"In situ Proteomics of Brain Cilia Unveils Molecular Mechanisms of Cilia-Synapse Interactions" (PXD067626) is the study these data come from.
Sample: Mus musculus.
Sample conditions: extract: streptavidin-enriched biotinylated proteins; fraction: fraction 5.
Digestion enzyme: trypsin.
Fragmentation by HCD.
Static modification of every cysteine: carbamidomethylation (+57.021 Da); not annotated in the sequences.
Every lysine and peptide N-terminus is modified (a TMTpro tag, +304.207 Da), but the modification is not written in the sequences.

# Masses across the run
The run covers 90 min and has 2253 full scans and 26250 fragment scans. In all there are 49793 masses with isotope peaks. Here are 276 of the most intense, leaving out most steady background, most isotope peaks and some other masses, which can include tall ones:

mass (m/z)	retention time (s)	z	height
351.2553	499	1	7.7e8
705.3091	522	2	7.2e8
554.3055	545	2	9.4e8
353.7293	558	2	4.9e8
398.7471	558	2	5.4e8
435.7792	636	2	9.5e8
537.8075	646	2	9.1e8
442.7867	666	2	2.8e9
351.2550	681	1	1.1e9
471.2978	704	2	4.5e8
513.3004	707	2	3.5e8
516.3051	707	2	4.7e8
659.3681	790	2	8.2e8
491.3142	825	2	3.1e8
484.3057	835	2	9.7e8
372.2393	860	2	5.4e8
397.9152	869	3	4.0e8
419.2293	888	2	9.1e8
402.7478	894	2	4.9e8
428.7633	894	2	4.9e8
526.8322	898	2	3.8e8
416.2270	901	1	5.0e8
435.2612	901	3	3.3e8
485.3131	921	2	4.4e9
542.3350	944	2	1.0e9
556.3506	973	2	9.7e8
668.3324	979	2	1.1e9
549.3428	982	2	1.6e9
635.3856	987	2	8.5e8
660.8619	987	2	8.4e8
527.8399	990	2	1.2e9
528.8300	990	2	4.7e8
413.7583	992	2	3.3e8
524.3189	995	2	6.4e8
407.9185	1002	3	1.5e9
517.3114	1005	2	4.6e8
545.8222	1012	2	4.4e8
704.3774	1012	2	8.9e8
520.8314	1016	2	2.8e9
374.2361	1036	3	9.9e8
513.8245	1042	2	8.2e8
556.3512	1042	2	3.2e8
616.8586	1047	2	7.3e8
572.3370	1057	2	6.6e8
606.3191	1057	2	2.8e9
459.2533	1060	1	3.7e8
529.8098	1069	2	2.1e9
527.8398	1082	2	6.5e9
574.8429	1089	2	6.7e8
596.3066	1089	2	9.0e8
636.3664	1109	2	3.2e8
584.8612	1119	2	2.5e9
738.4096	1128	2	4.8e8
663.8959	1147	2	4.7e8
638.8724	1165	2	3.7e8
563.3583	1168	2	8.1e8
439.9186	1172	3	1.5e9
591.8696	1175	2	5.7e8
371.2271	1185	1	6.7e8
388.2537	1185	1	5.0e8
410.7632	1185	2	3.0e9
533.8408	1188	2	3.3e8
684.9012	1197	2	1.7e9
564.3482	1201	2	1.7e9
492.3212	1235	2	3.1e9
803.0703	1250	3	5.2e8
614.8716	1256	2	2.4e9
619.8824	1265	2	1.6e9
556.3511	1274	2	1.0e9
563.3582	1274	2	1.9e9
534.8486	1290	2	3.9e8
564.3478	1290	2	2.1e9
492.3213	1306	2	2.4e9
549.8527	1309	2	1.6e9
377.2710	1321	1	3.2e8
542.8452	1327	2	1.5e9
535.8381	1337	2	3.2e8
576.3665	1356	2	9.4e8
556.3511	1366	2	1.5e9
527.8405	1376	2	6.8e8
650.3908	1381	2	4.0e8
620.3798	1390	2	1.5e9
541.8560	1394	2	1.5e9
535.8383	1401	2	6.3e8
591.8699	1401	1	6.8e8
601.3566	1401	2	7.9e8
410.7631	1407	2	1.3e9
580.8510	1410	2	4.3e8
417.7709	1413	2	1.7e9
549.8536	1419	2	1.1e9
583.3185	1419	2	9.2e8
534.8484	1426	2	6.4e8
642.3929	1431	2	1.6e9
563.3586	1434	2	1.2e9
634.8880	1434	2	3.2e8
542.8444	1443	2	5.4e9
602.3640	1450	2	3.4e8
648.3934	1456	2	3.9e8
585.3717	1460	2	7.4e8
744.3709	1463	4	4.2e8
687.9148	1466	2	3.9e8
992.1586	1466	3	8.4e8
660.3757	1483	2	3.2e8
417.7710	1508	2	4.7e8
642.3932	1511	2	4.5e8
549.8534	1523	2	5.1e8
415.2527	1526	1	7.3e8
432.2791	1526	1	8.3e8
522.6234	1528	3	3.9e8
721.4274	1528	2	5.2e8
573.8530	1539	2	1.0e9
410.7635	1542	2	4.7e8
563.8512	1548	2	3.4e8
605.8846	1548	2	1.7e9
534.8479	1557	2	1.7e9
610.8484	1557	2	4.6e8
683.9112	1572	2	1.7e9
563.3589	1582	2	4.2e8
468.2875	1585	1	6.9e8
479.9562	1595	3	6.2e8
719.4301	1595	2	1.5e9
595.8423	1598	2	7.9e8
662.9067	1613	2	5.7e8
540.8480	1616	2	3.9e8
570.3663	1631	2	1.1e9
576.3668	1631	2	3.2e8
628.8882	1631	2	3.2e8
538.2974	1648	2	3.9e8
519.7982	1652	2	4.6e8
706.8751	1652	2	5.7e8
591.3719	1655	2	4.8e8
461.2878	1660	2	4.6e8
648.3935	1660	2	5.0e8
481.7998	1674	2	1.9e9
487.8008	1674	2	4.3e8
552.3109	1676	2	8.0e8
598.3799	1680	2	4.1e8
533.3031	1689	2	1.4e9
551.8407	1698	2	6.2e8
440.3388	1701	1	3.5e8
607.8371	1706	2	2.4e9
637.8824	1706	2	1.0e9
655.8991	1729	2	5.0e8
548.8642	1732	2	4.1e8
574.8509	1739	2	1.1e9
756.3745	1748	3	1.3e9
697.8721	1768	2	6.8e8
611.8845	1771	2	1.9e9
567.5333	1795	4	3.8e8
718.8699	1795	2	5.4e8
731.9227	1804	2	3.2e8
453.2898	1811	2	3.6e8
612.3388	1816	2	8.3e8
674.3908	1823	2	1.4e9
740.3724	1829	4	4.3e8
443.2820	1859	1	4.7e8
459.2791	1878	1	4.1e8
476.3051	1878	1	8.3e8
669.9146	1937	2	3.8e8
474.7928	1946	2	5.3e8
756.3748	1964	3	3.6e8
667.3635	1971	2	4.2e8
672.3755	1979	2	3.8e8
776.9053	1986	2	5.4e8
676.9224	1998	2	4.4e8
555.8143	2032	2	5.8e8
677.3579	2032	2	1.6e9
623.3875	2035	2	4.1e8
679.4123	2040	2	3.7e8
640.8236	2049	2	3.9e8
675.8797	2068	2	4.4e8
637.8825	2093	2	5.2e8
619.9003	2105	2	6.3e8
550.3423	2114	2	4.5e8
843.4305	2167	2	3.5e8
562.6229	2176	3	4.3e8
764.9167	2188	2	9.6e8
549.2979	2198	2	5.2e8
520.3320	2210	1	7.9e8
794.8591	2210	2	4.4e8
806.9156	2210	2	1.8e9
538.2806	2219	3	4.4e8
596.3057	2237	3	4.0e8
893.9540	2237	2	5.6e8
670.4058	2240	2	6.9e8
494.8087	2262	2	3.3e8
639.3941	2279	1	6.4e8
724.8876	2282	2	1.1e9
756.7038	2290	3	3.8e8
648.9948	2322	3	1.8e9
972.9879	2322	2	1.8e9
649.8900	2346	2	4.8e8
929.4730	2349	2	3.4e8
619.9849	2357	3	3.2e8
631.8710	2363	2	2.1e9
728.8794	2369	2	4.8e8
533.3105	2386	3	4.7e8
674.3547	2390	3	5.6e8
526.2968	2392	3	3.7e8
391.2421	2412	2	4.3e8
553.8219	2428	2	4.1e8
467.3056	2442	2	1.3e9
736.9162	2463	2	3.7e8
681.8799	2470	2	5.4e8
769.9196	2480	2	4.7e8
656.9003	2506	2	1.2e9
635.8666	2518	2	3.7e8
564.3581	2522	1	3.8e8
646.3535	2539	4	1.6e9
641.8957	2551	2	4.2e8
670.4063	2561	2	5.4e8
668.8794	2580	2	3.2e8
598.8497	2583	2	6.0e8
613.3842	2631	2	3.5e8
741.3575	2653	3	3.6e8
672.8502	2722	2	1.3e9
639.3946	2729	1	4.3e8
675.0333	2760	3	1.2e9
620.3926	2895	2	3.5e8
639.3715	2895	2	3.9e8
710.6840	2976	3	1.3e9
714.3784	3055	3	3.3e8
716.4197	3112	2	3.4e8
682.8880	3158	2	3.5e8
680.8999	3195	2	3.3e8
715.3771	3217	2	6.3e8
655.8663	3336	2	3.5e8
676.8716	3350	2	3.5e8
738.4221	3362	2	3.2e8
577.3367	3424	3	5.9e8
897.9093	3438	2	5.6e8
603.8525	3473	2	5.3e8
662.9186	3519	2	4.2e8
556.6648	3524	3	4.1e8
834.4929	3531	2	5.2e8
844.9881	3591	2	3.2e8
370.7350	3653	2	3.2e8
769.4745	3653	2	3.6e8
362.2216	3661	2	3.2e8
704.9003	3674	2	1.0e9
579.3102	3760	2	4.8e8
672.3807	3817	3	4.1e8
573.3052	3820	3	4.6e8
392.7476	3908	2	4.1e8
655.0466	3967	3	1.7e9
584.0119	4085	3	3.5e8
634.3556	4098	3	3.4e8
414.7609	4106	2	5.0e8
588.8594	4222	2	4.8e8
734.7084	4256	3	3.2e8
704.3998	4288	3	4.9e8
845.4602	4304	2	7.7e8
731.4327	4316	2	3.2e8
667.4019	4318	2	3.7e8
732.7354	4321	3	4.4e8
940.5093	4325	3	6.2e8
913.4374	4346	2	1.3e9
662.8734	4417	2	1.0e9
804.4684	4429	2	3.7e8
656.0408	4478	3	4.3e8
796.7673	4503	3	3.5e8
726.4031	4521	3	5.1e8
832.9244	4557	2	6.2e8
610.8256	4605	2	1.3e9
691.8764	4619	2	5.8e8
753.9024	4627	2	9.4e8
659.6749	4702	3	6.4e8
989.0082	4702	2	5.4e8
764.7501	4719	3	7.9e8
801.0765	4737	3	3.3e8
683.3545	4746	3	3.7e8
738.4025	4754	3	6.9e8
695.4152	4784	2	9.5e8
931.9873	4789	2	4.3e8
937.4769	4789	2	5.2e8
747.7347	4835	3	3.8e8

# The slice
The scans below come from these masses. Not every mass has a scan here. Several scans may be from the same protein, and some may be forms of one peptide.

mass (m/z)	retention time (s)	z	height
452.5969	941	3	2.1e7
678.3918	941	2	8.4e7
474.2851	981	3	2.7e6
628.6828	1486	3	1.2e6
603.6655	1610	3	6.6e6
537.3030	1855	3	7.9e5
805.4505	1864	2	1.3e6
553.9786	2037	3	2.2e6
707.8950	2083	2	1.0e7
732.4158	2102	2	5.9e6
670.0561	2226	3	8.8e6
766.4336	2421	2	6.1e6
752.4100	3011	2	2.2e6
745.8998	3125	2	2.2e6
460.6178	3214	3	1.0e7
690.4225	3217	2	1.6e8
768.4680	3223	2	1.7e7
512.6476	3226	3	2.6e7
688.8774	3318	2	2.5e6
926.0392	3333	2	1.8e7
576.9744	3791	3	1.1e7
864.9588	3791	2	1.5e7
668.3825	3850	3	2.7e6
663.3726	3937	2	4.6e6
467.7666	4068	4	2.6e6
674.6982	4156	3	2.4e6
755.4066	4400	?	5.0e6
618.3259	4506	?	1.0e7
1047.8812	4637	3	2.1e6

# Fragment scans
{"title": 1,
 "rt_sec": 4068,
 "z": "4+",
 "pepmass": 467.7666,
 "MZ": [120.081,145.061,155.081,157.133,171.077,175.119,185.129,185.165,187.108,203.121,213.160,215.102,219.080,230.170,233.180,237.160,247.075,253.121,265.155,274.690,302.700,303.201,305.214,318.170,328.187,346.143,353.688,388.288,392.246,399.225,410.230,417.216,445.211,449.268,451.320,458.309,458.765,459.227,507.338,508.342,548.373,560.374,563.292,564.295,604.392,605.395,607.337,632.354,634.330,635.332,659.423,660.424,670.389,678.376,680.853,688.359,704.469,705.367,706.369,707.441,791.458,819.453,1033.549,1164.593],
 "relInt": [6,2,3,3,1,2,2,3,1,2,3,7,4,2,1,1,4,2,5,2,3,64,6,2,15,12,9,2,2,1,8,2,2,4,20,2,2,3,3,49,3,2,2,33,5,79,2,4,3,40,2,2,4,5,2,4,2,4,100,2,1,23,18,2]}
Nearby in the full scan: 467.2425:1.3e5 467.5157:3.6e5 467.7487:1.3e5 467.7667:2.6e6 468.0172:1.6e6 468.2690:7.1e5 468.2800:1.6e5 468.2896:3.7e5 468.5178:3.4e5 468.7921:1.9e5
Peaks accounted for: 451.320 (y1 +K), 508.342 (y2 +G), 605.395 (y3 +P), 303.201 (y3++), 704.469 (y4 +V), 392.246 (b1 +S), 449.268 (b2 +G), 564.295 (b3 +D), 635.332 (b4 +A), 706.369 (b5 +A), 819.453 (b6 +I), 1033.549 (b8 +VD), 1164.593 (b9 +M), 688.359 (b5-H2O), 607.337 (a4), 678.376 (a5), 791.458 (a6), 155.081 (int. PG), 157.133 (int. AI-CO), 185.129 (int. AI), 185.165 (int. IV-CO), 187.108 (int. VD-CO), 213.160 (int. IV), 215.102 (int. VD), 219.080 (int. DM-CO), 247.075 (int. DM), 328.187 (int. IVD), 346.143 (int. VDM), 399.225 (int. AIVD), 445.211 (int. VDMV), 459.227 (int. IVDM), 305.214 (whole tag)
Leading candidate: SGDAAIVDMVPGK
Probability correct: 99%

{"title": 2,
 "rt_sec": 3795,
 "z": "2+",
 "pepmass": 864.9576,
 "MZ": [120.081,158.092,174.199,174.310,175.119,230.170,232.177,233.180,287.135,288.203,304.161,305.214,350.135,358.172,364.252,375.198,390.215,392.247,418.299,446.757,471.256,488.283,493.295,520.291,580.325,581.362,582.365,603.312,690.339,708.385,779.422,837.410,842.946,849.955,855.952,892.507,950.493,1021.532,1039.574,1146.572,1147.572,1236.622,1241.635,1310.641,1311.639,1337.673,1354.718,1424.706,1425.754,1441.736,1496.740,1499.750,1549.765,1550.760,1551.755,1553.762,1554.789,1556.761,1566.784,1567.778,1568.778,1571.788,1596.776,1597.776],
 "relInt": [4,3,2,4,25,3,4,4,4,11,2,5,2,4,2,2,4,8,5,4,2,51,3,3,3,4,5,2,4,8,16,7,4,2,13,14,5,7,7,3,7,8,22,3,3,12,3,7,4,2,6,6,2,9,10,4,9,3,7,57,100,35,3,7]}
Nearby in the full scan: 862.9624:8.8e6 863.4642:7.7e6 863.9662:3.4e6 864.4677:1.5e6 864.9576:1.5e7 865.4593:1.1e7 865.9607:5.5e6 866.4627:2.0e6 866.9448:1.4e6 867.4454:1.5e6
Peaks accounted for: 175.119 (y1 +R), 304.161 (y2 +E), 375.198 (y3 +A), 488.283 (y4 +L), 603.312 (y5 +D), 690.339 (y6 +S), 837.410 (y7 +F), 950.493 (y8 +L), 1021.532 (y9 +A), 1236.622 (y11 +SQ), 1337.673 (y12 +T), 392.247 (b1 +S), 493.295 (b2 +T), 580.325 (b3 +S), 708.385 (b4 +Q), 779.422 (b5 +A), 892.507 (b6 +L), 1039.574 (b7 +F), 1241.635 (b9 +SD), 1354.718 (b10 +L), 1425.754 (b11 +A), 1554.789 (b12 +E), 158.092 (y1-NH3), 287.135 (y2-NH3), 358.172 (y3-NH3), 471.256 (y4-NH3), 364.252 (a1), 855.952 (parent-H2O++), 350.135 (int. FSD), 120.081 (imm F), 305.214 (whole tag)
Leading candidate: STSQALFSDLAER
Probability correct: 99%

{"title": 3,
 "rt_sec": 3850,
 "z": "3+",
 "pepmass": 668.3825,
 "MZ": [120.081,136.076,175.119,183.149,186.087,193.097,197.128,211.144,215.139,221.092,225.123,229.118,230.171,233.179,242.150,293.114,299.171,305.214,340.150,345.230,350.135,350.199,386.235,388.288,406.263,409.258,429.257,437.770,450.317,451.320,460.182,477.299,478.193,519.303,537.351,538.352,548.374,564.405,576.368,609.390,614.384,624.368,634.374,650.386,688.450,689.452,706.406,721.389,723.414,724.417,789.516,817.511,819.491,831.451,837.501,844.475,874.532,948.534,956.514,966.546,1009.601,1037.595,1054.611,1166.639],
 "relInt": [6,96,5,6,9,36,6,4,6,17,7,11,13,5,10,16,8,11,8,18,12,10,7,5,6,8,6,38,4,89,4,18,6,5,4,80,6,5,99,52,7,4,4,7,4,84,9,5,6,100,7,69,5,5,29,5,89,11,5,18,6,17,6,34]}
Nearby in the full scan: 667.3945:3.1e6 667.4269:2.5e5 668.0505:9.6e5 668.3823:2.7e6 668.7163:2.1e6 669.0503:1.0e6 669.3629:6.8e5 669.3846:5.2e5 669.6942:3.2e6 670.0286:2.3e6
Peaks accounted for: 451.320 (y1 +K), 538.352 (y2 +S), 609.390 (y3 +A), 724.417 (y4 +D), 837.501 (y5 +I), 966.546 (y6 +E), 406.263 (b1 +T), 477.299 (b2 +A), 576.368 (b3 +V), 689.452 (b4 +L), 817.511 (b5 +Q), 874.532 (b6 +G), 1037.595 (b7 +Y), 1166.639 (b8 +E), 706.406 (y4-H2O), 819.491 (y5-H2O), 948.534 (y6-H2O), 548.374 (a3), 789.516 (a5), 1009.601 (a7), 186.087 (int. QG), 193.097 (int. GY-CO), 221.092 (int. GY), 229.118 (int. ID), 242.150 (int. LQ), 293.114 (int. YE), 299.171 (int. LQG), 350.135 (int. GYE), 478.193 (int. QGYE), 136.076 (imm Y), 305.214 (whole tag)
Leading candidate: TAVLQGYEIDASK
Probability correct: 99%

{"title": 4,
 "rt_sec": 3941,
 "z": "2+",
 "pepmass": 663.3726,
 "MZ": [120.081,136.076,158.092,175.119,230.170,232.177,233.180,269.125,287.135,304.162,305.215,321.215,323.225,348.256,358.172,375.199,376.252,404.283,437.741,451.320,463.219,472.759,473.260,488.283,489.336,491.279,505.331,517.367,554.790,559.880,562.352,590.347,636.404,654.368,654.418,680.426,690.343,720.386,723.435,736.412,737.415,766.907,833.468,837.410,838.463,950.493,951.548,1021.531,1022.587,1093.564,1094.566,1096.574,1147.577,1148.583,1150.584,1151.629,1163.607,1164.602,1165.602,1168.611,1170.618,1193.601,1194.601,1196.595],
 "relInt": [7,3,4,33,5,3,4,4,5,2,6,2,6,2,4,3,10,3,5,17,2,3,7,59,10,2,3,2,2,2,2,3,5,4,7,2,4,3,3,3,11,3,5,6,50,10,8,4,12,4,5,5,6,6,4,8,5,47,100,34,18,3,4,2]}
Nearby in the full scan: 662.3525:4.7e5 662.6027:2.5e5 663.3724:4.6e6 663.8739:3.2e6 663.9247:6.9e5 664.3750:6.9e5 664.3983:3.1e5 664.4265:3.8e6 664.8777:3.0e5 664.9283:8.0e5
Against scan 2, this peptide measures about 403.17 Da lighter. Recurring here: scan 2's y1, y2, y3, y4, y6, y7 and y8. Moved by the same mass: that scan's b5 to 376.252 (b1 here), b6 to 489.336 (b2 here), b7 to 636.404 (b3 here), b9 to 838.463 (b5 here), b10 to 951.548 (b6 here).
Peaks accounted for: 175.119 (y1 +R), 304.162 (y2 +E), 375.199 (y3 +A), 488.283 (y4 +L), 690.343 (y6 +SD), 837.410 (y7 +F), 950.493 (y8 +L), 376.252 (b1 +A), 489.336 (b2 +L), 636.404 (b3 +F), 723.435 (b4 +S), 838.463 (b5 +D), 951.548 (b6 +L), 1022.587 (b7 +A), 1151.629 (b8 +E), 158.092 (y1-NH3), 287.135 (y2-NH3), 358.172 (y3-NH3), 348.256 (a1), 654.368 (parent-H2O++), 463.219 (int. LFSD), 120.081 (imm F), 305.215 (whole tag)
Leading candidate: ALFSDLAER
Probability correct: 99%

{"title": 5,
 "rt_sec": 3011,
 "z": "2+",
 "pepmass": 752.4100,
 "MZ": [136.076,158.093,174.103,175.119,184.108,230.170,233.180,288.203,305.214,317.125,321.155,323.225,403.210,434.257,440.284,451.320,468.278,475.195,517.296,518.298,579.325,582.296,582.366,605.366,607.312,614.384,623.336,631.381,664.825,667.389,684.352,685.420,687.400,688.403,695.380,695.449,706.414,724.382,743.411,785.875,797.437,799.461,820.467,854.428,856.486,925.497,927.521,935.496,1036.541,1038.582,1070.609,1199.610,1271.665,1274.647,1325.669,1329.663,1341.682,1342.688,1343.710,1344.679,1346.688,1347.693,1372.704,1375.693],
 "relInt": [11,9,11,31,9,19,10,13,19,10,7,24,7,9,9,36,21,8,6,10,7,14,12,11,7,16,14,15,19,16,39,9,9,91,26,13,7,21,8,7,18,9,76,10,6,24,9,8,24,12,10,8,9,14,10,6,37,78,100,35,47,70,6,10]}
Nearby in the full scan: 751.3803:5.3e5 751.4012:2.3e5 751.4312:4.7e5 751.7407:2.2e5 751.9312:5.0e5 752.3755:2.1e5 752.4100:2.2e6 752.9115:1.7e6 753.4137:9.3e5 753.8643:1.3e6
Peaks accounted for: 175.119 (y1 +R), 579.325 (y4 +LQY), 820.467 (y6 +IQ), 935.496 (y7 +D), 1036.541 (y8 +T), 468.278 (b1 +Y), 684.352 (b3 +TD), 797.437 (b4 +I), 925.497 (b5 +Q), 1038.582 (b6 +L), 158.093 (y1-NH3), 321.155 (y2-NH3), 440.284 (a1), 743.411 (parent-H2O++), 136.076 (imm Y), 305.214 (whole tag)
Leading candidate: YTDIQLQYR
Probability correct: 99%

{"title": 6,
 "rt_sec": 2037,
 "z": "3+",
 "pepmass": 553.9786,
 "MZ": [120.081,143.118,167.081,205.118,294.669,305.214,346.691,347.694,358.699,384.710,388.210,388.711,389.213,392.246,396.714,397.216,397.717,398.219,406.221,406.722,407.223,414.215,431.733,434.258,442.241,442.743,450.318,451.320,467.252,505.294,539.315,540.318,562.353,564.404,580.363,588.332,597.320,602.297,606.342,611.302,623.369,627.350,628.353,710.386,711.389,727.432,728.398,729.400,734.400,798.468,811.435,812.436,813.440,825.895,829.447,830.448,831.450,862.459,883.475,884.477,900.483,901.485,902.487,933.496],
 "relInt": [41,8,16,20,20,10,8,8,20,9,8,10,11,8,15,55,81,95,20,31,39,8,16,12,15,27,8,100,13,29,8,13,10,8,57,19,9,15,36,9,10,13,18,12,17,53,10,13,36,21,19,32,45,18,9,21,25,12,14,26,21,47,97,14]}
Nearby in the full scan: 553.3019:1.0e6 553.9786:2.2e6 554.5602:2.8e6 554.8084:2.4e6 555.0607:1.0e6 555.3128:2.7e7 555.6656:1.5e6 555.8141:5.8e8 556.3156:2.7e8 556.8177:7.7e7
Peaks accounted for: 451.320 (y1 +K), 580.363 (y2 +E), 727.432 (y3 +F), 798.468 (y4 +A), 434.258 (b1 +E), 505.294 (b2 +A), 606.342 (b3 +T), 734.400 (b4 +Q), 862.459 (b5 +Q), 933.496 (b6 +A), 562.353 (y2-H2O), 588.332 (b3-H2O), 120.081 (imm F), 305.214 (whole tag)
Leading candidate: EATQQAFEK
Probability correct: 99%

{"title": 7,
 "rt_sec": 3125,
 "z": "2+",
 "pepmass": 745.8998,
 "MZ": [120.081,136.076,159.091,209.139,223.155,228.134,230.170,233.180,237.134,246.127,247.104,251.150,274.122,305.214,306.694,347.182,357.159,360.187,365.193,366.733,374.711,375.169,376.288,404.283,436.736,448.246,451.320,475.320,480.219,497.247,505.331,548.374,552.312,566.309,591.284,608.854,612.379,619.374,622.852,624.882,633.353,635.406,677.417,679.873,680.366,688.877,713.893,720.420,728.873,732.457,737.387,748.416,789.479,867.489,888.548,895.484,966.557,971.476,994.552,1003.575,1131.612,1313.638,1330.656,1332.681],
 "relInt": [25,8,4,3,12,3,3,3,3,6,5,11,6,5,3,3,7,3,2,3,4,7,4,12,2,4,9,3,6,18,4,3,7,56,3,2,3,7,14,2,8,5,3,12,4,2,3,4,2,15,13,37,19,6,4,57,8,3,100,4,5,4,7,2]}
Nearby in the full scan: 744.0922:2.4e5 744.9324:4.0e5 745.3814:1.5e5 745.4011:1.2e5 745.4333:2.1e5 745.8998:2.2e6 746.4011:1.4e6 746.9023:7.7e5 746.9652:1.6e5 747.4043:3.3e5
Peaks accounted for: 247.104 (y2 +NN), 360.187 (y3 +I), 497.247 (y4 +H), 404.283 (b1 +V), 505.331 (b2 +T), 619.374 (b3 +N), 748.416 (b4 +E), 895.484 (b5 +F), 994.552 (b6 +V), 1131.612 (b7 +H), 566.309 (b7++), 622.852 (b8++ +I), 679.873 (b9++ +N), 480.219 (y4-NH3), 376.288 (a1), 720.420 (a4), 867.489 (a5), 966.557 (a6), 737.387 (parent-NH3++), 209.139 (int. VH-CO), 223.155 (int. HI-CO), 228.134 (int. IN), 237.134 (int. VH), 251.150 (int. HI), 365.193 (int. HIN), 120.081 (imm F), 305.214 (whole tag)
Leading candidate: VTNEFVHINN
Probability correct: 99%

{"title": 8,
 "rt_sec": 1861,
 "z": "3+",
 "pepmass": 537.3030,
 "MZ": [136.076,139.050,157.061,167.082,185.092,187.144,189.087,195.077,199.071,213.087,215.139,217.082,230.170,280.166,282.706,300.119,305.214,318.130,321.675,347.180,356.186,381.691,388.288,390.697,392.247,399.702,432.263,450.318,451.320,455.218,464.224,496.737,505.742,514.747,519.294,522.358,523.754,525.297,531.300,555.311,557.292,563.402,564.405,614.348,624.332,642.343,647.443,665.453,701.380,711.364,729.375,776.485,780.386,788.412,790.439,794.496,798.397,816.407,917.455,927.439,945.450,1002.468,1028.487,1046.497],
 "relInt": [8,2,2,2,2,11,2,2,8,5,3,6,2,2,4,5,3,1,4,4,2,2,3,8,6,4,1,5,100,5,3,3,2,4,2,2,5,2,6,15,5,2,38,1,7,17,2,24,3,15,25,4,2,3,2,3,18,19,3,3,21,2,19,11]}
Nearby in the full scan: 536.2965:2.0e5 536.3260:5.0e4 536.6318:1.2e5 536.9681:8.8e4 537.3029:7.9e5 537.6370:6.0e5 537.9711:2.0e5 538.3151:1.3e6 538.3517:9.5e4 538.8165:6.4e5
Peaks accounted for: 451.320 (y1 +K), 564.405 (y2 +L), 282.706 (y2++), 665.453 (y3 +T), 794.496 (y4 +E), 392.247 (b1 +S), 555.311 (b2 +Y), 642.343 (b3 +S), 729.375 (b4 +S), 816.407 (b5 +S), 945.450 (b6 +E), 1046.497 (b7 +T), 647.443 (y3-H2O), 776.485 (y4-H2O), 432.263 (y5-H2O++), 519.294 (y7-H2O++), 624.332 (b3-H2O), 711.364 (b4-H2O), 798.397 (b5-H2O), 927.439 (b6-H2O), 1028.487 (b7-H2O), 614.348 (a3), 701.380 (a4), 788.412 (a5), 917.455 (a6), 531.300 (parent-H2O+++), 187.144 (int. TL-CO), 189.087 (int. SE-CO), 199.071 (int. SE-H2O), 215.139 (int. TL), 217.082 (int. SE), 300.119 (int. SET-H2O), 318.130 (int. SET), 136.076 (imm Y), 305.214 (whole tag)
Leading candidate: SYSSSETLK
Probability correct: 99%

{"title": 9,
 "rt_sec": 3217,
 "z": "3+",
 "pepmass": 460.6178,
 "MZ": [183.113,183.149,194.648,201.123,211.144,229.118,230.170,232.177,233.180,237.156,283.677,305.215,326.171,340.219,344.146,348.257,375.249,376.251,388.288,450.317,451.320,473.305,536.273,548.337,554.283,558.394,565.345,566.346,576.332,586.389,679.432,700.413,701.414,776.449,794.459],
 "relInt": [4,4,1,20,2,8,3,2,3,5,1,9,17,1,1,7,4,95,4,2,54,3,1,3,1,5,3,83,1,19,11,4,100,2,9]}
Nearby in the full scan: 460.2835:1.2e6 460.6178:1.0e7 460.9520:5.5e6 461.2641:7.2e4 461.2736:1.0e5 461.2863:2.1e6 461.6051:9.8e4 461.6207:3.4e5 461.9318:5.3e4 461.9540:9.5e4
Peaks accounted for: 451.320 (y1 +K), 566.346 (y2 +D), 283.677 (y2++), 679.432 (y3 +L), 340.219 (y3++), 794.459 (y4 +D), 376.251 (b1 +A), 473.305 (b2 +P), 586.389 (b3 +L), 701.414 (b4 +D), 548.337 (y2-H2O), 776.449 (y4-H2O), 348.257 (a1), 558.394 (a3), 183.149 (int. PL-CO), 201.123 (int. LD-CO), 211.144 (int. PL), 229.118 (int. LD), 326.171 (int. PLD), 344.146 (int. DLD), 554.283 (int. PLDLD), 305.215 (whole tag)
Leading candidate: APLDLDK
Probability correct: 99%

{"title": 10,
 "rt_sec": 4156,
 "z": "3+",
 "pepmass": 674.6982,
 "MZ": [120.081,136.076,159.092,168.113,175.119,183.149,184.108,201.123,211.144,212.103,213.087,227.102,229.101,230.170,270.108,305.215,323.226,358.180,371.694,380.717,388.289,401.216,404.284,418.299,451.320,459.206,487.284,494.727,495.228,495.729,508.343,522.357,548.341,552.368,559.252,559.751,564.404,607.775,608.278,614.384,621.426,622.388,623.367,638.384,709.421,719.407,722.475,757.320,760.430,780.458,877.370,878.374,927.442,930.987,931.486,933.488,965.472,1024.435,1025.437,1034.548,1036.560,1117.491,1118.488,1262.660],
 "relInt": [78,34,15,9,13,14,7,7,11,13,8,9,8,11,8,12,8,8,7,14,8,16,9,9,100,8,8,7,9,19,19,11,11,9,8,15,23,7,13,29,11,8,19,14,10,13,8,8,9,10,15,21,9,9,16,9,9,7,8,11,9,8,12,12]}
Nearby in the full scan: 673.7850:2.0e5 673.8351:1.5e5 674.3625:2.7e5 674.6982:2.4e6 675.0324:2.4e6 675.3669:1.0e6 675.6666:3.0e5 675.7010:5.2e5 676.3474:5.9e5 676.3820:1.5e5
Peaks accounted for: 451.320 (y1 +K), 508.343 (y2 +G), 623.367 (y3 +D), 760.430 (y4 +H), 380.717 (y4++), 404.284 (b1 +V), 719.407 (b3 +WE), 1034.548 (b6 +LSD), 1262.660 (b8 +ID), 159.092 (imm W), 305.215 (whole tag)
Leading candidate: VWELSDIDHDGK
Probability correct: 99%

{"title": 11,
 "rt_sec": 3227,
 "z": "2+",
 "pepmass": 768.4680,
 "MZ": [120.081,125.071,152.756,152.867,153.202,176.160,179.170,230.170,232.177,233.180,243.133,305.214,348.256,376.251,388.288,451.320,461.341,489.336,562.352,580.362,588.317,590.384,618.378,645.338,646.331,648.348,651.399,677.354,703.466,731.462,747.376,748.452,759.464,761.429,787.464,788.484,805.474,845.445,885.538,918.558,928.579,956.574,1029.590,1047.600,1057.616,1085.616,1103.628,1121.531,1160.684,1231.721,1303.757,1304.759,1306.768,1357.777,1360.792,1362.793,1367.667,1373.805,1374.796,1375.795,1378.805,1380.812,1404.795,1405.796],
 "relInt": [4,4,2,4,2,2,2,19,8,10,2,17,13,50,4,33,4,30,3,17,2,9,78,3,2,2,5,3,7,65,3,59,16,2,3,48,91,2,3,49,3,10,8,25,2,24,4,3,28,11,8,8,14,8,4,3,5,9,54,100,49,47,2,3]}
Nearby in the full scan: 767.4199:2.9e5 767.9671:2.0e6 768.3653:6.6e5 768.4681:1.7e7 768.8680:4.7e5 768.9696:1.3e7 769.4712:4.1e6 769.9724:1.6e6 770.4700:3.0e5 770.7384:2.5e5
Peaks accounted for: 451.320 (y1 +K), 580.362 (y2 +E), 651.399 (y3 +A), 748.452 (y4 +P), 805.474 (y5 +G), 918.558 (y6 +L), 1047.600 (y7 +E), 1160.684 (y8 +L), 376.251 (b1 +A), 489.336 (b2 +L), 618.378 (b3 +E), 731.462 (b4 +L), 788.484 (b5 +G), 885.538 (b6 +P), 956.574 (b7 +A), 1085.616 (b8 +E), 562.352 (y2-H2O), 787.464 (y5-H2O), 1029.590 (y7-H2O), 348.256 (a1), 461.341 (a2), 590.384 (a3), 703.466 (a4), 928.579 (a7), 1057.616 (a8), 759.464 (parent-H2O++), 243.133 (int. LE), 305.214 (whole tag)
Leading candidate: ALELGPAEK
Probability correct: 99%

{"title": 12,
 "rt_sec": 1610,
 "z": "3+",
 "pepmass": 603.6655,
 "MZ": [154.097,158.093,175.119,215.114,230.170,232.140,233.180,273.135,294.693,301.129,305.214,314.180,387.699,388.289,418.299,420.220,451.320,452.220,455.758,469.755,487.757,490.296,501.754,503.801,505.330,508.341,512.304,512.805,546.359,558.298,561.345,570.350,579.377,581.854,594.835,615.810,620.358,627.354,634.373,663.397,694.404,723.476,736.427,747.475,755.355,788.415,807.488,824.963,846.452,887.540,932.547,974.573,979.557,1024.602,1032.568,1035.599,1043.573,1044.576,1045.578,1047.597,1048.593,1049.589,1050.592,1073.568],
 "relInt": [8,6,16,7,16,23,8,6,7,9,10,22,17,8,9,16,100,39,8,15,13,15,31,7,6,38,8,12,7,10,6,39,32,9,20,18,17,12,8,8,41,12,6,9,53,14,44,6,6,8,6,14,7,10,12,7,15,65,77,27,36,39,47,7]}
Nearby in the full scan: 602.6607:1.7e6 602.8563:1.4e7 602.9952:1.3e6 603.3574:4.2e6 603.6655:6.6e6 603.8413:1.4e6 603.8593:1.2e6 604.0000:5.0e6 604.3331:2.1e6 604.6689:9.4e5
Peaks accounted for: 451.320 (y1 +K), 508.341 (y2 +G), 579.377 (y3 +A), 694.404 (y4 +D), 807.488 (y5 +L), 1035.599 (y7 +EV), 490.296 (b2 +AN), 627.354 (b3 +H), 314.180 (b3++), 387.699 (b4++ +M(+15.99)), 452.220 (b5++ +E), 501.754 (b6++ +V), 558.298 (b7++ +L), 615.810 (b8++ +D), 305.214 (whole tag)
Leading candidate: ANHM(+15.99)EVLDAGK
Probability correct: 99%

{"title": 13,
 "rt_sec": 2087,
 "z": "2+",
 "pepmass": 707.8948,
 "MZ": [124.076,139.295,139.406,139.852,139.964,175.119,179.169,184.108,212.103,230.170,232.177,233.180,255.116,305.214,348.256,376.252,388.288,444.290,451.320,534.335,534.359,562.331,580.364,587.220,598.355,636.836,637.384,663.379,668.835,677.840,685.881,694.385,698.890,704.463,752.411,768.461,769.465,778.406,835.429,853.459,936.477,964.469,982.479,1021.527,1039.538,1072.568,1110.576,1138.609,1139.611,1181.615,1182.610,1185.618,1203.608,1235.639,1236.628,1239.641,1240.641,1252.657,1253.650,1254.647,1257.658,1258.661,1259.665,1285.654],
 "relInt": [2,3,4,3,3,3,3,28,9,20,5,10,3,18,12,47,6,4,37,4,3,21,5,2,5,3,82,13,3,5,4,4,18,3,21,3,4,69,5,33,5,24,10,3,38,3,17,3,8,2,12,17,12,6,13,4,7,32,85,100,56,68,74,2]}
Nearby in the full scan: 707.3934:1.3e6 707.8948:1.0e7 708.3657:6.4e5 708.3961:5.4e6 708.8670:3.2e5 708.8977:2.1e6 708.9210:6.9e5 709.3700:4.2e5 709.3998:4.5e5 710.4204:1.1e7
Peaks accounted for: 451.320 (y1 +K), 580.364 (y2 +E), 637.384 (y3 +G), 752.411 (y4 +D), 853.459 (y5 +T), 1039.538 (y6 +W), 376.252 (b1 +A), 562.331 (b2 +W), 663.379 (b3 +T), 778.406 (b4 +D), 835.429 (b5 +G), 964.469 (b6 +E), 1021.527 (y6-H2O), 348.256 (a1), 534.335 (a2), 936.477 (a6), 698.890 (parent-H2O++), 305.214 (whole tag)
Leading candidate: AWTDGEK
Probability correct: 99%

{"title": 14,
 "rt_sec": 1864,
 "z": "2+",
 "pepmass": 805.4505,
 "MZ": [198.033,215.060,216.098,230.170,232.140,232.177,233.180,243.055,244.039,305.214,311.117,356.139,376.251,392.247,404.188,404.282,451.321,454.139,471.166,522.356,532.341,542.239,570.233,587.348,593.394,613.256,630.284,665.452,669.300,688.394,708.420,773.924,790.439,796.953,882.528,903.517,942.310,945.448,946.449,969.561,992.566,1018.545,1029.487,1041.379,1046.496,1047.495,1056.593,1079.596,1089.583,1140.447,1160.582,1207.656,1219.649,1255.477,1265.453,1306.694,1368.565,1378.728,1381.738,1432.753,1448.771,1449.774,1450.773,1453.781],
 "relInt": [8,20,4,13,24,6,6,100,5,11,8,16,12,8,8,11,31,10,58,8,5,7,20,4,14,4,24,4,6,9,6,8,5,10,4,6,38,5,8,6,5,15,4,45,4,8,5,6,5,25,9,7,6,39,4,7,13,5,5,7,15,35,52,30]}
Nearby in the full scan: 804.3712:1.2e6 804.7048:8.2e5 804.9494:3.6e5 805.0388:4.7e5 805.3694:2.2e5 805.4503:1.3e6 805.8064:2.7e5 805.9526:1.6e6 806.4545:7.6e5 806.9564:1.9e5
The same neutral mass as scan 8, in a different charge state and at about the same time. Shared peaks include scan 8's b1, b6, b7, y1 and y3.
Peaks accounted for: 451.321 (y1 +K), 665.452 (y3 +TL), 392.247 (b1 +S), 945.448 (b6), 1046.496 (b7 +T), 305.214 (whole tag)
Leading candidate: SYSSSETLK
Probability correct: 90%

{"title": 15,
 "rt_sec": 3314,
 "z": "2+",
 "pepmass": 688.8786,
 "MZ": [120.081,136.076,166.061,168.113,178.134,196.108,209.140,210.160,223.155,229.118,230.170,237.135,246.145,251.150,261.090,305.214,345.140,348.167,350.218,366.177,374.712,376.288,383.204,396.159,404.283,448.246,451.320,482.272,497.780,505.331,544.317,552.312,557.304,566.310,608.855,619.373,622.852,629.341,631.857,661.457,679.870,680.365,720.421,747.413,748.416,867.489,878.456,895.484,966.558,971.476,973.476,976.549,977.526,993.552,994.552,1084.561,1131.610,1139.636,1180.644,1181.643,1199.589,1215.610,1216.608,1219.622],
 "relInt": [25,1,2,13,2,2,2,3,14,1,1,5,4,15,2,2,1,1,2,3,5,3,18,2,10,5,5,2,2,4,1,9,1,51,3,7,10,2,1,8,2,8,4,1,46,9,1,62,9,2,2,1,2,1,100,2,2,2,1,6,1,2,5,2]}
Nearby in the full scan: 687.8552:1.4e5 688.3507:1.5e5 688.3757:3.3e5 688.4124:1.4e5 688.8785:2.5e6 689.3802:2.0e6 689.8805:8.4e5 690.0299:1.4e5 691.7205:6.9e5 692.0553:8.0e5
Compared with scan 7, the neutral mass is about 114.04 Da lighter. Recurring here: that scan's b2, b3, b4, b5, b6, b7, b7++ and b8++. Moved by the same mass: that scan's y3 to 246.145 (y2 here), y4 to 383.204 (y3 here).
Peaks accounted for: 246.145 (y2 +IN), 383.204 (y3 +H), 482.272 (y4 +V), 629.341 (y5 +F), 973.476 (y8 +TNE), 404.283 (b1 +V), 505.331 (b2 +T), 619.373 (b3 +N), 748.416 (b4 +E), 895.484 (b5 +F), 994.552 (b6 +V), 1131.610 (b7 +H), 566.310 (b7++), 622.852 (b8++ +I), 229.118 (y2-NH3), 366.177 (y3-NH3), 878.456 (b5-NH3), 976.549 (b6-H2O), 977.526 (b6-NH3), 557.304 (b7-H2O++), 376.288 (a1), 720.421 (a4), 867.489 (a5), 966.558 (a6), 679.870 (parent-H2O++), 680.365 (parent-NH3++), 209.140 (int. VH-CO), 223.155 (int. HI-CO), 237.135 (int. VH), 251.150 (int. HI), 345.140 (int. TNE), 350.218 (int. VHI), 120.081 (imm F), 305.214 (whole tag)
Leading candidate: VTNEFVHIN
Probability correct: 99%

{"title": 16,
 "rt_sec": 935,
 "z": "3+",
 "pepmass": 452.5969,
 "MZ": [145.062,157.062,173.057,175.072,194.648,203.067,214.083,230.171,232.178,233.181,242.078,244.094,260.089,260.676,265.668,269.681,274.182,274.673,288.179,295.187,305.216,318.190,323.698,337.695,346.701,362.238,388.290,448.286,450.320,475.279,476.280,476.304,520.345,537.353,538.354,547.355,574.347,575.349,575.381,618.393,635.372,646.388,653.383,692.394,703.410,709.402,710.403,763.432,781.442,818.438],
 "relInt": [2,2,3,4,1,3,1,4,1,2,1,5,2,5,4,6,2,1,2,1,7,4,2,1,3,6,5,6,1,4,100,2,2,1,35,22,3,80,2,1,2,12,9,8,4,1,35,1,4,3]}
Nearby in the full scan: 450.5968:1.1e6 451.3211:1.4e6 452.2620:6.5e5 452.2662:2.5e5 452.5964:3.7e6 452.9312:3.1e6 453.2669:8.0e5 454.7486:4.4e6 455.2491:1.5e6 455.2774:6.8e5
Peaks accounted for: 538.354 (y2 +SK), 269.681 (y2++), 653.383 (y3 +D), 710.403 (y4 +G), 781.442 (y5 +A), 362.238 (b1 +G), 476.280 (b2 +N), 575.349 (b3 +V), 646.388 (b4 +A), 703.410 (b5 +G), 818.438 (b6 +D), 520.345 (y2-H2O), 260.676 (y2-H2O++), 635.372 (y3-H2O), 318.190 (y3-H2O++), 692.394 (y4-H2O), 346.701 (y4-H2O++), 763.432 (y5-H2O), 448.286 (a2), 547.355 (a3), 618.393 (a4), 145.062 (int. GD-CO), 173.057 (int. GD), 175.072 (int. DS-CO), 203.067 (int. DS), 242.078 (int. GDS-H2O), 244.094 (int. AGD), 260.089 (int. GDS), 305.216 (whole tag)
Leading candidate: GNVAGDSK
Probability correct: 99%

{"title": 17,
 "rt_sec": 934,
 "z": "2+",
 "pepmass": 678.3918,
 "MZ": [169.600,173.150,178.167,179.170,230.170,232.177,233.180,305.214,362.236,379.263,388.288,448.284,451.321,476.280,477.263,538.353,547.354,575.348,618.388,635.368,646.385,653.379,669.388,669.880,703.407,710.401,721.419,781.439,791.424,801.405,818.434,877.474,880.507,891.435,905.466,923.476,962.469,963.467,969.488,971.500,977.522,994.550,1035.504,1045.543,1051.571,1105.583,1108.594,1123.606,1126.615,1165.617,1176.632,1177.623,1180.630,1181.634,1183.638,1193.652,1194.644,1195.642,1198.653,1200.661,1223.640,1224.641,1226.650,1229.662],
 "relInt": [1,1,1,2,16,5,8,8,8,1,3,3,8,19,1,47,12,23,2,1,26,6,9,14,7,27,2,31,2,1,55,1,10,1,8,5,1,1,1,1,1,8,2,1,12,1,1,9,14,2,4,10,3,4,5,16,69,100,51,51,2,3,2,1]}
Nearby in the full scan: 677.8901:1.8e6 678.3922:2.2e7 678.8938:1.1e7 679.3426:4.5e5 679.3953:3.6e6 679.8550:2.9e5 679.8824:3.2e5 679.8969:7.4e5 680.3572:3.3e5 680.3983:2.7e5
Same neutral mass as scan 16, at another charge and at about the same time. The peaks in common include that scan's b3, b4, b5, b6, y2, y3, y4 and y5.
Peaks accounted for: 451.321 (y1 +K), 538.353 (y2 +S), 653.379 (y3 +D), 710.401 (y4 +G), 781.439 (y5 +A), 880.507 (y6 +V), 994.550 (y7 +N), 362.236 (b1 +G), 476.280 (b2 +N), 575.348 (b3 +V), 646.385 (b4 +A), 703.407 (b5 +G), 818.434 (b6 +D), 905.466 (b7 +S), 635.368 (y3-H2O), 977.522 (y7-NH3), 801.405 (b6-NH3), 448.284 (a2), 547.354 (a3), 618.388 (a4), 877.474 (a7), 669.388 (parent-H2O++), 669.880 (parent-NH3++), 305.214 (whole tag)
Leading candidate: GNVAGDSK
Probability correct: 99%

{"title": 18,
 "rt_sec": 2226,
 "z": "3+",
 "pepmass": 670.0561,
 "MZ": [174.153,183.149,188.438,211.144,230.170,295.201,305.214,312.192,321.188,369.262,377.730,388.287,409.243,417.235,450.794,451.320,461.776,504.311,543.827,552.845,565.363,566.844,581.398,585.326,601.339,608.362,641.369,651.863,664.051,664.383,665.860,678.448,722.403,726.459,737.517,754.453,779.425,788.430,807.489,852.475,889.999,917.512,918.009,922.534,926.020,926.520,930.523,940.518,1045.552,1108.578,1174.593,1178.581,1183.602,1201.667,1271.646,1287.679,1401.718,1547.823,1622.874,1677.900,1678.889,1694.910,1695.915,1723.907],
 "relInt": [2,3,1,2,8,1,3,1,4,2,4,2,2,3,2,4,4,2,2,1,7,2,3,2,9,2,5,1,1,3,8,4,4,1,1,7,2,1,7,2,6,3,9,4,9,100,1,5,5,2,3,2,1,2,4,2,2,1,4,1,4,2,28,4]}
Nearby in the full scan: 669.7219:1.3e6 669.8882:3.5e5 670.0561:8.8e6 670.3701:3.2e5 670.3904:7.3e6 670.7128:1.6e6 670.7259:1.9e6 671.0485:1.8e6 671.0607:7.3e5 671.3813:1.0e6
Peaks accounted for: 451.320 (y1 +K), 565.363 (y2 +N), 678.448 (y3 +I), 807.489 (y4 +E), 543.827 (b4++), 1201.667 (b5 +D), 601.339 (b5++), 665.860 (b6++ +E), 722.403 (b7++ +I), 779.425 (b8++ +N), 664.051 (parent-H2O+++), 664.383 (parent-NH3+++), 305.214 (whole tag)
Leading candidate: GKYEDEINK
Probability correct: 55%
Other candidates: KGYEDEINK (prob. 40%)

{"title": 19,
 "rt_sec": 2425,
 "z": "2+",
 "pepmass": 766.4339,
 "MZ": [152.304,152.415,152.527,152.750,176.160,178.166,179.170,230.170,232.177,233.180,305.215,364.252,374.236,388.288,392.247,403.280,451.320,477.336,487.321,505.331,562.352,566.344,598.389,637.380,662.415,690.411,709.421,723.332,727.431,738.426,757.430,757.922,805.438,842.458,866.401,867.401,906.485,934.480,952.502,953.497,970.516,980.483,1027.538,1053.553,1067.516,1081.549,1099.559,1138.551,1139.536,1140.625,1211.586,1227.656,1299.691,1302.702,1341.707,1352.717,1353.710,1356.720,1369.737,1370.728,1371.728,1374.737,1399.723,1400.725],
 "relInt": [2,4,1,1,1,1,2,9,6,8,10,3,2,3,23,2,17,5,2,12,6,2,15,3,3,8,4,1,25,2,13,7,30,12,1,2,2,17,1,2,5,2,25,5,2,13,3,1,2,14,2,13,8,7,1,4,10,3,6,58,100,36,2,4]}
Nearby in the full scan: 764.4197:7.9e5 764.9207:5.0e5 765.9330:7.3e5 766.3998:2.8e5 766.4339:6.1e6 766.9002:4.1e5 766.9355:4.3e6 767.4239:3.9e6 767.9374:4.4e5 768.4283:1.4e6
Peaks accounted for: 451.320 (y1 +K), 598.389 (y2 +F), 727.431 (y3 +E), 842.458 (y4 +D), 970.516 (y5 +Q), 1027.538 (y6 +G), 1140.625 (y7 +I), 392.247 (b1 +S), 505.331 (b2 +I), 562.352 (b3 +G), 690.411 (b4 +Q), 805.438 (b5 +D), 934.480 (b6 +E), 1081.549 (b7 +F), 709.421 (y3-H2O), 952.502 (y5-H2O), 953.497 (y5-NH3), 487.321 (b2-H2O), 364.252 (a1), 477.336 (a2), 662.415 (a4), 906.485 (a6), 1053.553 (a7), 757.430 (parent-H2O++), 757.922 (parent-NH3++), 305.215 (whole tag)
Leading candidate: SIGQDEFK
Probability correct: 99%

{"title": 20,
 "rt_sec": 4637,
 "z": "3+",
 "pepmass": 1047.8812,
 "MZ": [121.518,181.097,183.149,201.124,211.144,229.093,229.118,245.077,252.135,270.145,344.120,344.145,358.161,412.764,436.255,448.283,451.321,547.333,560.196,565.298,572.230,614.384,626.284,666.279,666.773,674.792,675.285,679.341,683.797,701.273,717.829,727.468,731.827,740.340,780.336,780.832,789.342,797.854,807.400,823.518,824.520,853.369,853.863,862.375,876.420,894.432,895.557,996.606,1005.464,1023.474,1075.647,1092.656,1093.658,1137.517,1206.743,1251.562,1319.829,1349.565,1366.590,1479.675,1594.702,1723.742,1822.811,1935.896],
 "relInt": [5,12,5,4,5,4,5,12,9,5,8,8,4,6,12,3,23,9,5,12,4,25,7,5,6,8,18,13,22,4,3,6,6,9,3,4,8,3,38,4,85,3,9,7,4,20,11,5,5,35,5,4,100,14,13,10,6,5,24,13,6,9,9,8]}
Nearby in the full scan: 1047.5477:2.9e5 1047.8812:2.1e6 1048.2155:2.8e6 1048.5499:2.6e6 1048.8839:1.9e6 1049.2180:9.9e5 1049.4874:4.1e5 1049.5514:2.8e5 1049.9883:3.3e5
Peaks accounted for: 451.321 (y1 +K), 614.384 (y2 +Y), 727.468 (y3 +L), 824.520 (y4 +P), 412.764 (y4++), 895.557 (y5 +A), 448.283 (y5++), 996.606 (y6 +T), 1093.658 (y7 +P), 547.333 (y7++), 1206.743 (y8 +I), 1319.829 (y9 +I), 436.255 (b1 +M), 565.298 (b2 +E), 679.341 (b3 +N), 807.400 (b4 +Q), 894.432 (b5 +S), 1023.474 (b6 +E), 1137.517 (b7 +N), 1251.562 (b8 +N), 1366.590 (b9 +D), 1479.675 (b10 +I), 1594.702 (b11 +D), 1723.742 (b12 +E), 1822.811 (b13 +V), 1935.896 (b14 +I), 1075.647 (y7-H2O), 876.420 (b5-H2O), 1005.464 (b6-H2O), 1349.565 (b9-NH3), 183.149 (int. IP-CO), 201.124 (int. DI-CO), 211.144 (int. IP), 229.093 (int. NN), 229.118 (int. DI), 245.077 (int. DE), 252.135 (int. PTA-H2O), 270.145 (int. PTA), 344.120 (int. NND), 344.145 (int. DID), 358.161 (int. IDE)
Leading candidate: MENQSENNDIDEVIIPTAPLYK
Probability correct: 99%

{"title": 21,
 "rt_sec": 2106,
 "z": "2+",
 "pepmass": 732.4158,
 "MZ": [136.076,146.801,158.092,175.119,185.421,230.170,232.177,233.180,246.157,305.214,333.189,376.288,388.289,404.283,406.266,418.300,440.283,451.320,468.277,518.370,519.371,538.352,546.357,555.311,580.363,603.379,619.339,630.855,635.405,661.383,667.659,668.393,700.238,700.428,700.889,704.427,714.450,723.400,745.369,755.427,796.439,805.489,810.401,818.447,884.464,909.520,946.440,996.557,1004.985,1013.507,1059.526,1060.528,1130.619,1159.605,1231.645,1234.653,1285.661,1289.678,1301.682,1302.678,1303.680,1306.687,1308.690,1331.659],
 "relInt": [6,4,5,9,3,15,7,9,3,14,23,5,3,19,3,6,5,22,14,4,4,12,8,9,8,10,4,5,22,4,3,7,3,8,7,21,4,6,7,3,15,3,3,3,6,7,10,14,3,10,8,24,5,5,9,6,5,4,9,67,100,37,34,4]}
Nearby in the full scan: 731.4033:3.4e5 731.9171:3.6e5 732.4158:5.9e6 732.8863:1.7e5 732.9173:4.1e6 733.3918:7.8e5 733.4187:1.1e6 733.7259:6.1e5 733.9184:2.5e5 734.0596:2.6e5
Peaks accounted for: 451.320 (y1 +K), 580.363 (y2 +E), 796.439 (y4 +SE), 909.520 (y5 +I), 996.557 (y6 +S), 468.277 (b1 +Y), 555.311 (b2 +S), 668.393 (b3 +I), 755.427 (b4 +S), 884.464 (b5 +E), 1013.507 (b6 +E), 440.283 (a1), 723.400 (parent-H2O++), 136.076 (imm Y), 305.214 (whole tag)
Leading candidate: YSISEEK
Probability correct: 98%

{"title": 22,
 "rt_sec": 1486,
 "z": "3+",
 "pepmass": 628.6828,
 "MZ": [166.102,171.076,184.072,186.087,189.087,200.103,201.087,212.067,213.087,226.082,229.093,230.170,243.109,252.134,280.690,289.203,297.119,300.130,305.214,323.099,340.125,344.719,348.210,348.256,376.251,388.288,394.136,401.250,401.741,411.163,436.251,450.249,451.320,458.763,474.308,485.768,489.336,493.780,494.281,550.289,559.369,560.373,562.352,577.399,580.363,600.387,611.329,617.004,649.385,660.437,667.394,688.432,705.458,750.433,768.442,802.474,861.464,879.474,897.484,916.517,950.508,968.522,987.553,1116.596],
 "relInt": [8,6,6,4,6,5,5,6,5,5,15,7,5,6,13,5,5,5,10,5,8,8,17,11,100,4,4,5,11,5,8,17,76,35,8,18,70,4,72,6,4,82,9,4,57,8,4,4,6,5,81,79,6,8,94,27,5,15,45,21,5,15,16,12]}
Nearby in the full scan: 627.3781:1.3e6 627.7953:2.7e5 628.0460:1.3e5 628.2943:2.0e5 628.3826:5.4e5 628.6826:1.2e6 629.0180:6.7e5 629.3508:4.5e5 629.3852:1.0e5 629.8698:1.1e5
Peaks accounted for: 451.320 (y1 +K), 580.363 (y2 +E), 667.394 (y3 +S), 768.442 (y4 +T), 897.484 (y5 +E), 968.522 (y6 +A), 376.251 (b1 +A), 489.336 (b2 +L), 560.373 (b3 +A), 688.432 (b4 +Q), 802.474 (b5 +N), 916.517 (b6 +N), 987.553 (b7 +A), 1116.596 (b8 +E), 562.352 (y2-H2O), 649.385 (y3-H2O), 750.433 (y4-H2O), 879.474 (y5-H2O), 950.508 (y6-H2O), 348.256 (a1), 660.437 (a4), 171.076 (int. TS-H2O), 186.087 (int. NA), 189.087 (int. TS), 200.103 (int. AQ), 201.087 (int. AE), 229.093 (int. NN), 243.109 (int. QN), 300.130 (int. NNA), 305.214 (whole tag)
Leading candidate: ALAQNNAETSEK
Probability correct: 99%

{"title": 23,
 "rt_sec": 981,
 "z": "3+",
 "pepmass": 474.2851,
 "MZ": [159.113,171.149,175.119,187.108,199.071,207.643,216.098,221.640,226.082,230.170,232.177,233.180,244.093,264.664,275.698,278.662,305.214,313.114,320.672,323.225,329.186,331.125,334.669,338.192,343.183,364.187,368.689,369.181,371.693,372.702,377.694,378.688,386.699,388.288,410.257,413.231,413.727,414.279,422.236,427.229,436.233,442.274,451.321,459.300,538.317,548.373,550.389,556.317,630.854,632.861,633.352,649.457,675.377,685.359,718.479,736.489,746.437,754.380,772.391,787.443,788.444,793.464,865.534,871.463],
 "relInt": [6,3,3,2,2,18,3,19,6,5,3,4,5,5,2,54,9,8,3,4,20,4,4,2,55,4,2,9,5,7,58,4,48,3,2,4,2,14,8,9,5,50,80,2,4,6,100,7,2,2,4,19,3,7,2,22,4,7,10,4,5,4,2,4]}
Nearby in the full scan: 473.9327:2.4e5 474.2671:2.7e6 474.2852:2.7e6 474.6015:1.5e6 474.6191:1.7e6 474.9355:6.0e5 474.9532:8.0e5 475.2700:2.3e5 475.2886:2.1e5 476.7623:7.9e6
Peaks accounted for: 451.321 (y1 +K), 550.389 (y2 +V), 275.698 (y2++), 649.457 (y3 +V), 736.489 (y4 +S), 865.534 (y5 +E), 442.274 (b1 +H), 221.640 (b1++), 556.317 (b2 +N), 278.662 (b2++), 685.359 (b3 +E), 343.183 (b3++), 772.391 (b4 +S), 386.699 (b4++), 871.463 (b5 +V), 436.233 (b5++), 718.479 (y4-H2O), 334.669 (b3-NH3++), 754.380 (b4-H2O), 377.694 (b4-H2O++), 427.229 (b5-H2O++), 414.279 (a1), 159.113 (int. SV-CO), 187.108 (int. SV), 216.098 (int. NE-CO), 226.082 (int. NE-H2O), 244.093 (int. NE), 313.114 (int. NES-H2O), 331.125 (int. NES), 305.214 (whole tag)
Leading candidate: HNESVVK
Probability correct: 99%

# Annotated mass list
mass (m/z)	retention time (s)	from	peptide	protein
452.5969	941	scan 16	GNVAGDSK	Eef1a1
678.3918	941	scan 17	GNVAGDSK	Eef1a1
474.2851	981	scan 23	HNESVVK	Psmd14
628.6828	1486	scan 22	ALAQNNAETSEK	Rap1gds1
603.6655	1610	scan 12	ANHM(+15.99)EVLDAGK	Pnp
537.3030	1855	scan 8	SYSSSETLK	Tenm4 (or a close relative)
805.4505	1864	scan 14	SYSSSETLK	Tenm4 (or a close relative)
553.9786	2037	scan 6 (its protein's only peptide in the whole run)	EATQQAFEK	Ltn1 (rests on one peptide)
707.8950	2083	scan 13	AWTDGEK	Tenm4
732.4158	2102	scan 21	YSISEEK	Micu3
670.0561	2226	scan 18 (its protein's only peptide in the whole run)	GKYEDEINK (uncertain)	Predicted pseudogene 5478 (A0A2R8VHP3), if the peptide is right (rests on one peptide)
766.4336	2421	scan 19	SIGQDEFK	Micu3
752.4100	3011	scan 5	YTDIQLQYR	Tenm4
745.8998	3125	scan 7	VTNEFVHINN	Ppp6c
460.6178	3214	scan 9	APLDLDK	Ppp6c
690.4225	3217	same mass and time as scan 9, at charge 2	APLDLDK	Ppp6c
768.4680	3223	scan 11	ALELGPAEK	Rap1gds1
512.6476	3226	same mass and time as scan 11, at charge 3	ALELGPAEK	Rap1gds1
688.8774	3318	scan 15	VTNEFVHIN	Ppp6c
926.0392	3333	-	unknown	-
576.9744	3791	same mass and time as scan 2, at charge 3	STSQALFSDLAER	Micu3
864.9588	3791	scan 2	STSQALFSDLAER	Micu3
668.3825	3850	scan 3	TAVLQGYEIDASK	Tenm4
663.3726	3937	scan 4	ALFSDLAER	Micu3
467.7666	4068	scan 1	SGDAAIVDMVPGK	Eef1a1
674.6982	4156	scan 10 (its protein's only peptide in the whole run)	VWELSDIDHDGK	Eps15 (rests on one peptide)
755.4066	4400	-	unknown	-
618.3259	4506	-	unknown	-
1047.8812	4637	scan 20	MENQSENNDIDEVIIPTAPLYK	Tsg101

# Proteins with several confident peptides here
- Scans 1, 16 and 17: 2 peptides of Elongation factor 1-alpha 1 (Eef1a1, P10126). These scans cover residues 323-330 and 396-408 of its 462 residues.
- Scans 2, 4, 19 and 21: 4 peptides of Calcium uptake protein 3, mitochondrial (Micu3, Q9CTY5). These scans cover residues 310-322, 406-412 and 445-452 of its 523 residues.
- Scans 3, 5, 8, 13 and 14: 4 peptides of Teneurin-4 (Tenm4, Q3UHK6). These scans cover residues 38-46, 1157-1169, 2665-2673 and 2721-2727 of its 2771 residues. 1 of the peptides could also come from a close relative.
- Scans 7, 9 and 15: 3 peptides of Serine/threonine-protein phosphatase 6 catalytic subunit (Ppp6c, Q9CQR6). These scans cover residues 2-8 and 220-229 of its 305 residues.
- Scans 11 and 22: 2 peptides of Rap1 GTPase-GDP dissociation stimulator 1 (Rap1gds1, E9Q912). These scans cover residues 33-44 and 519-527 of its 607 residues.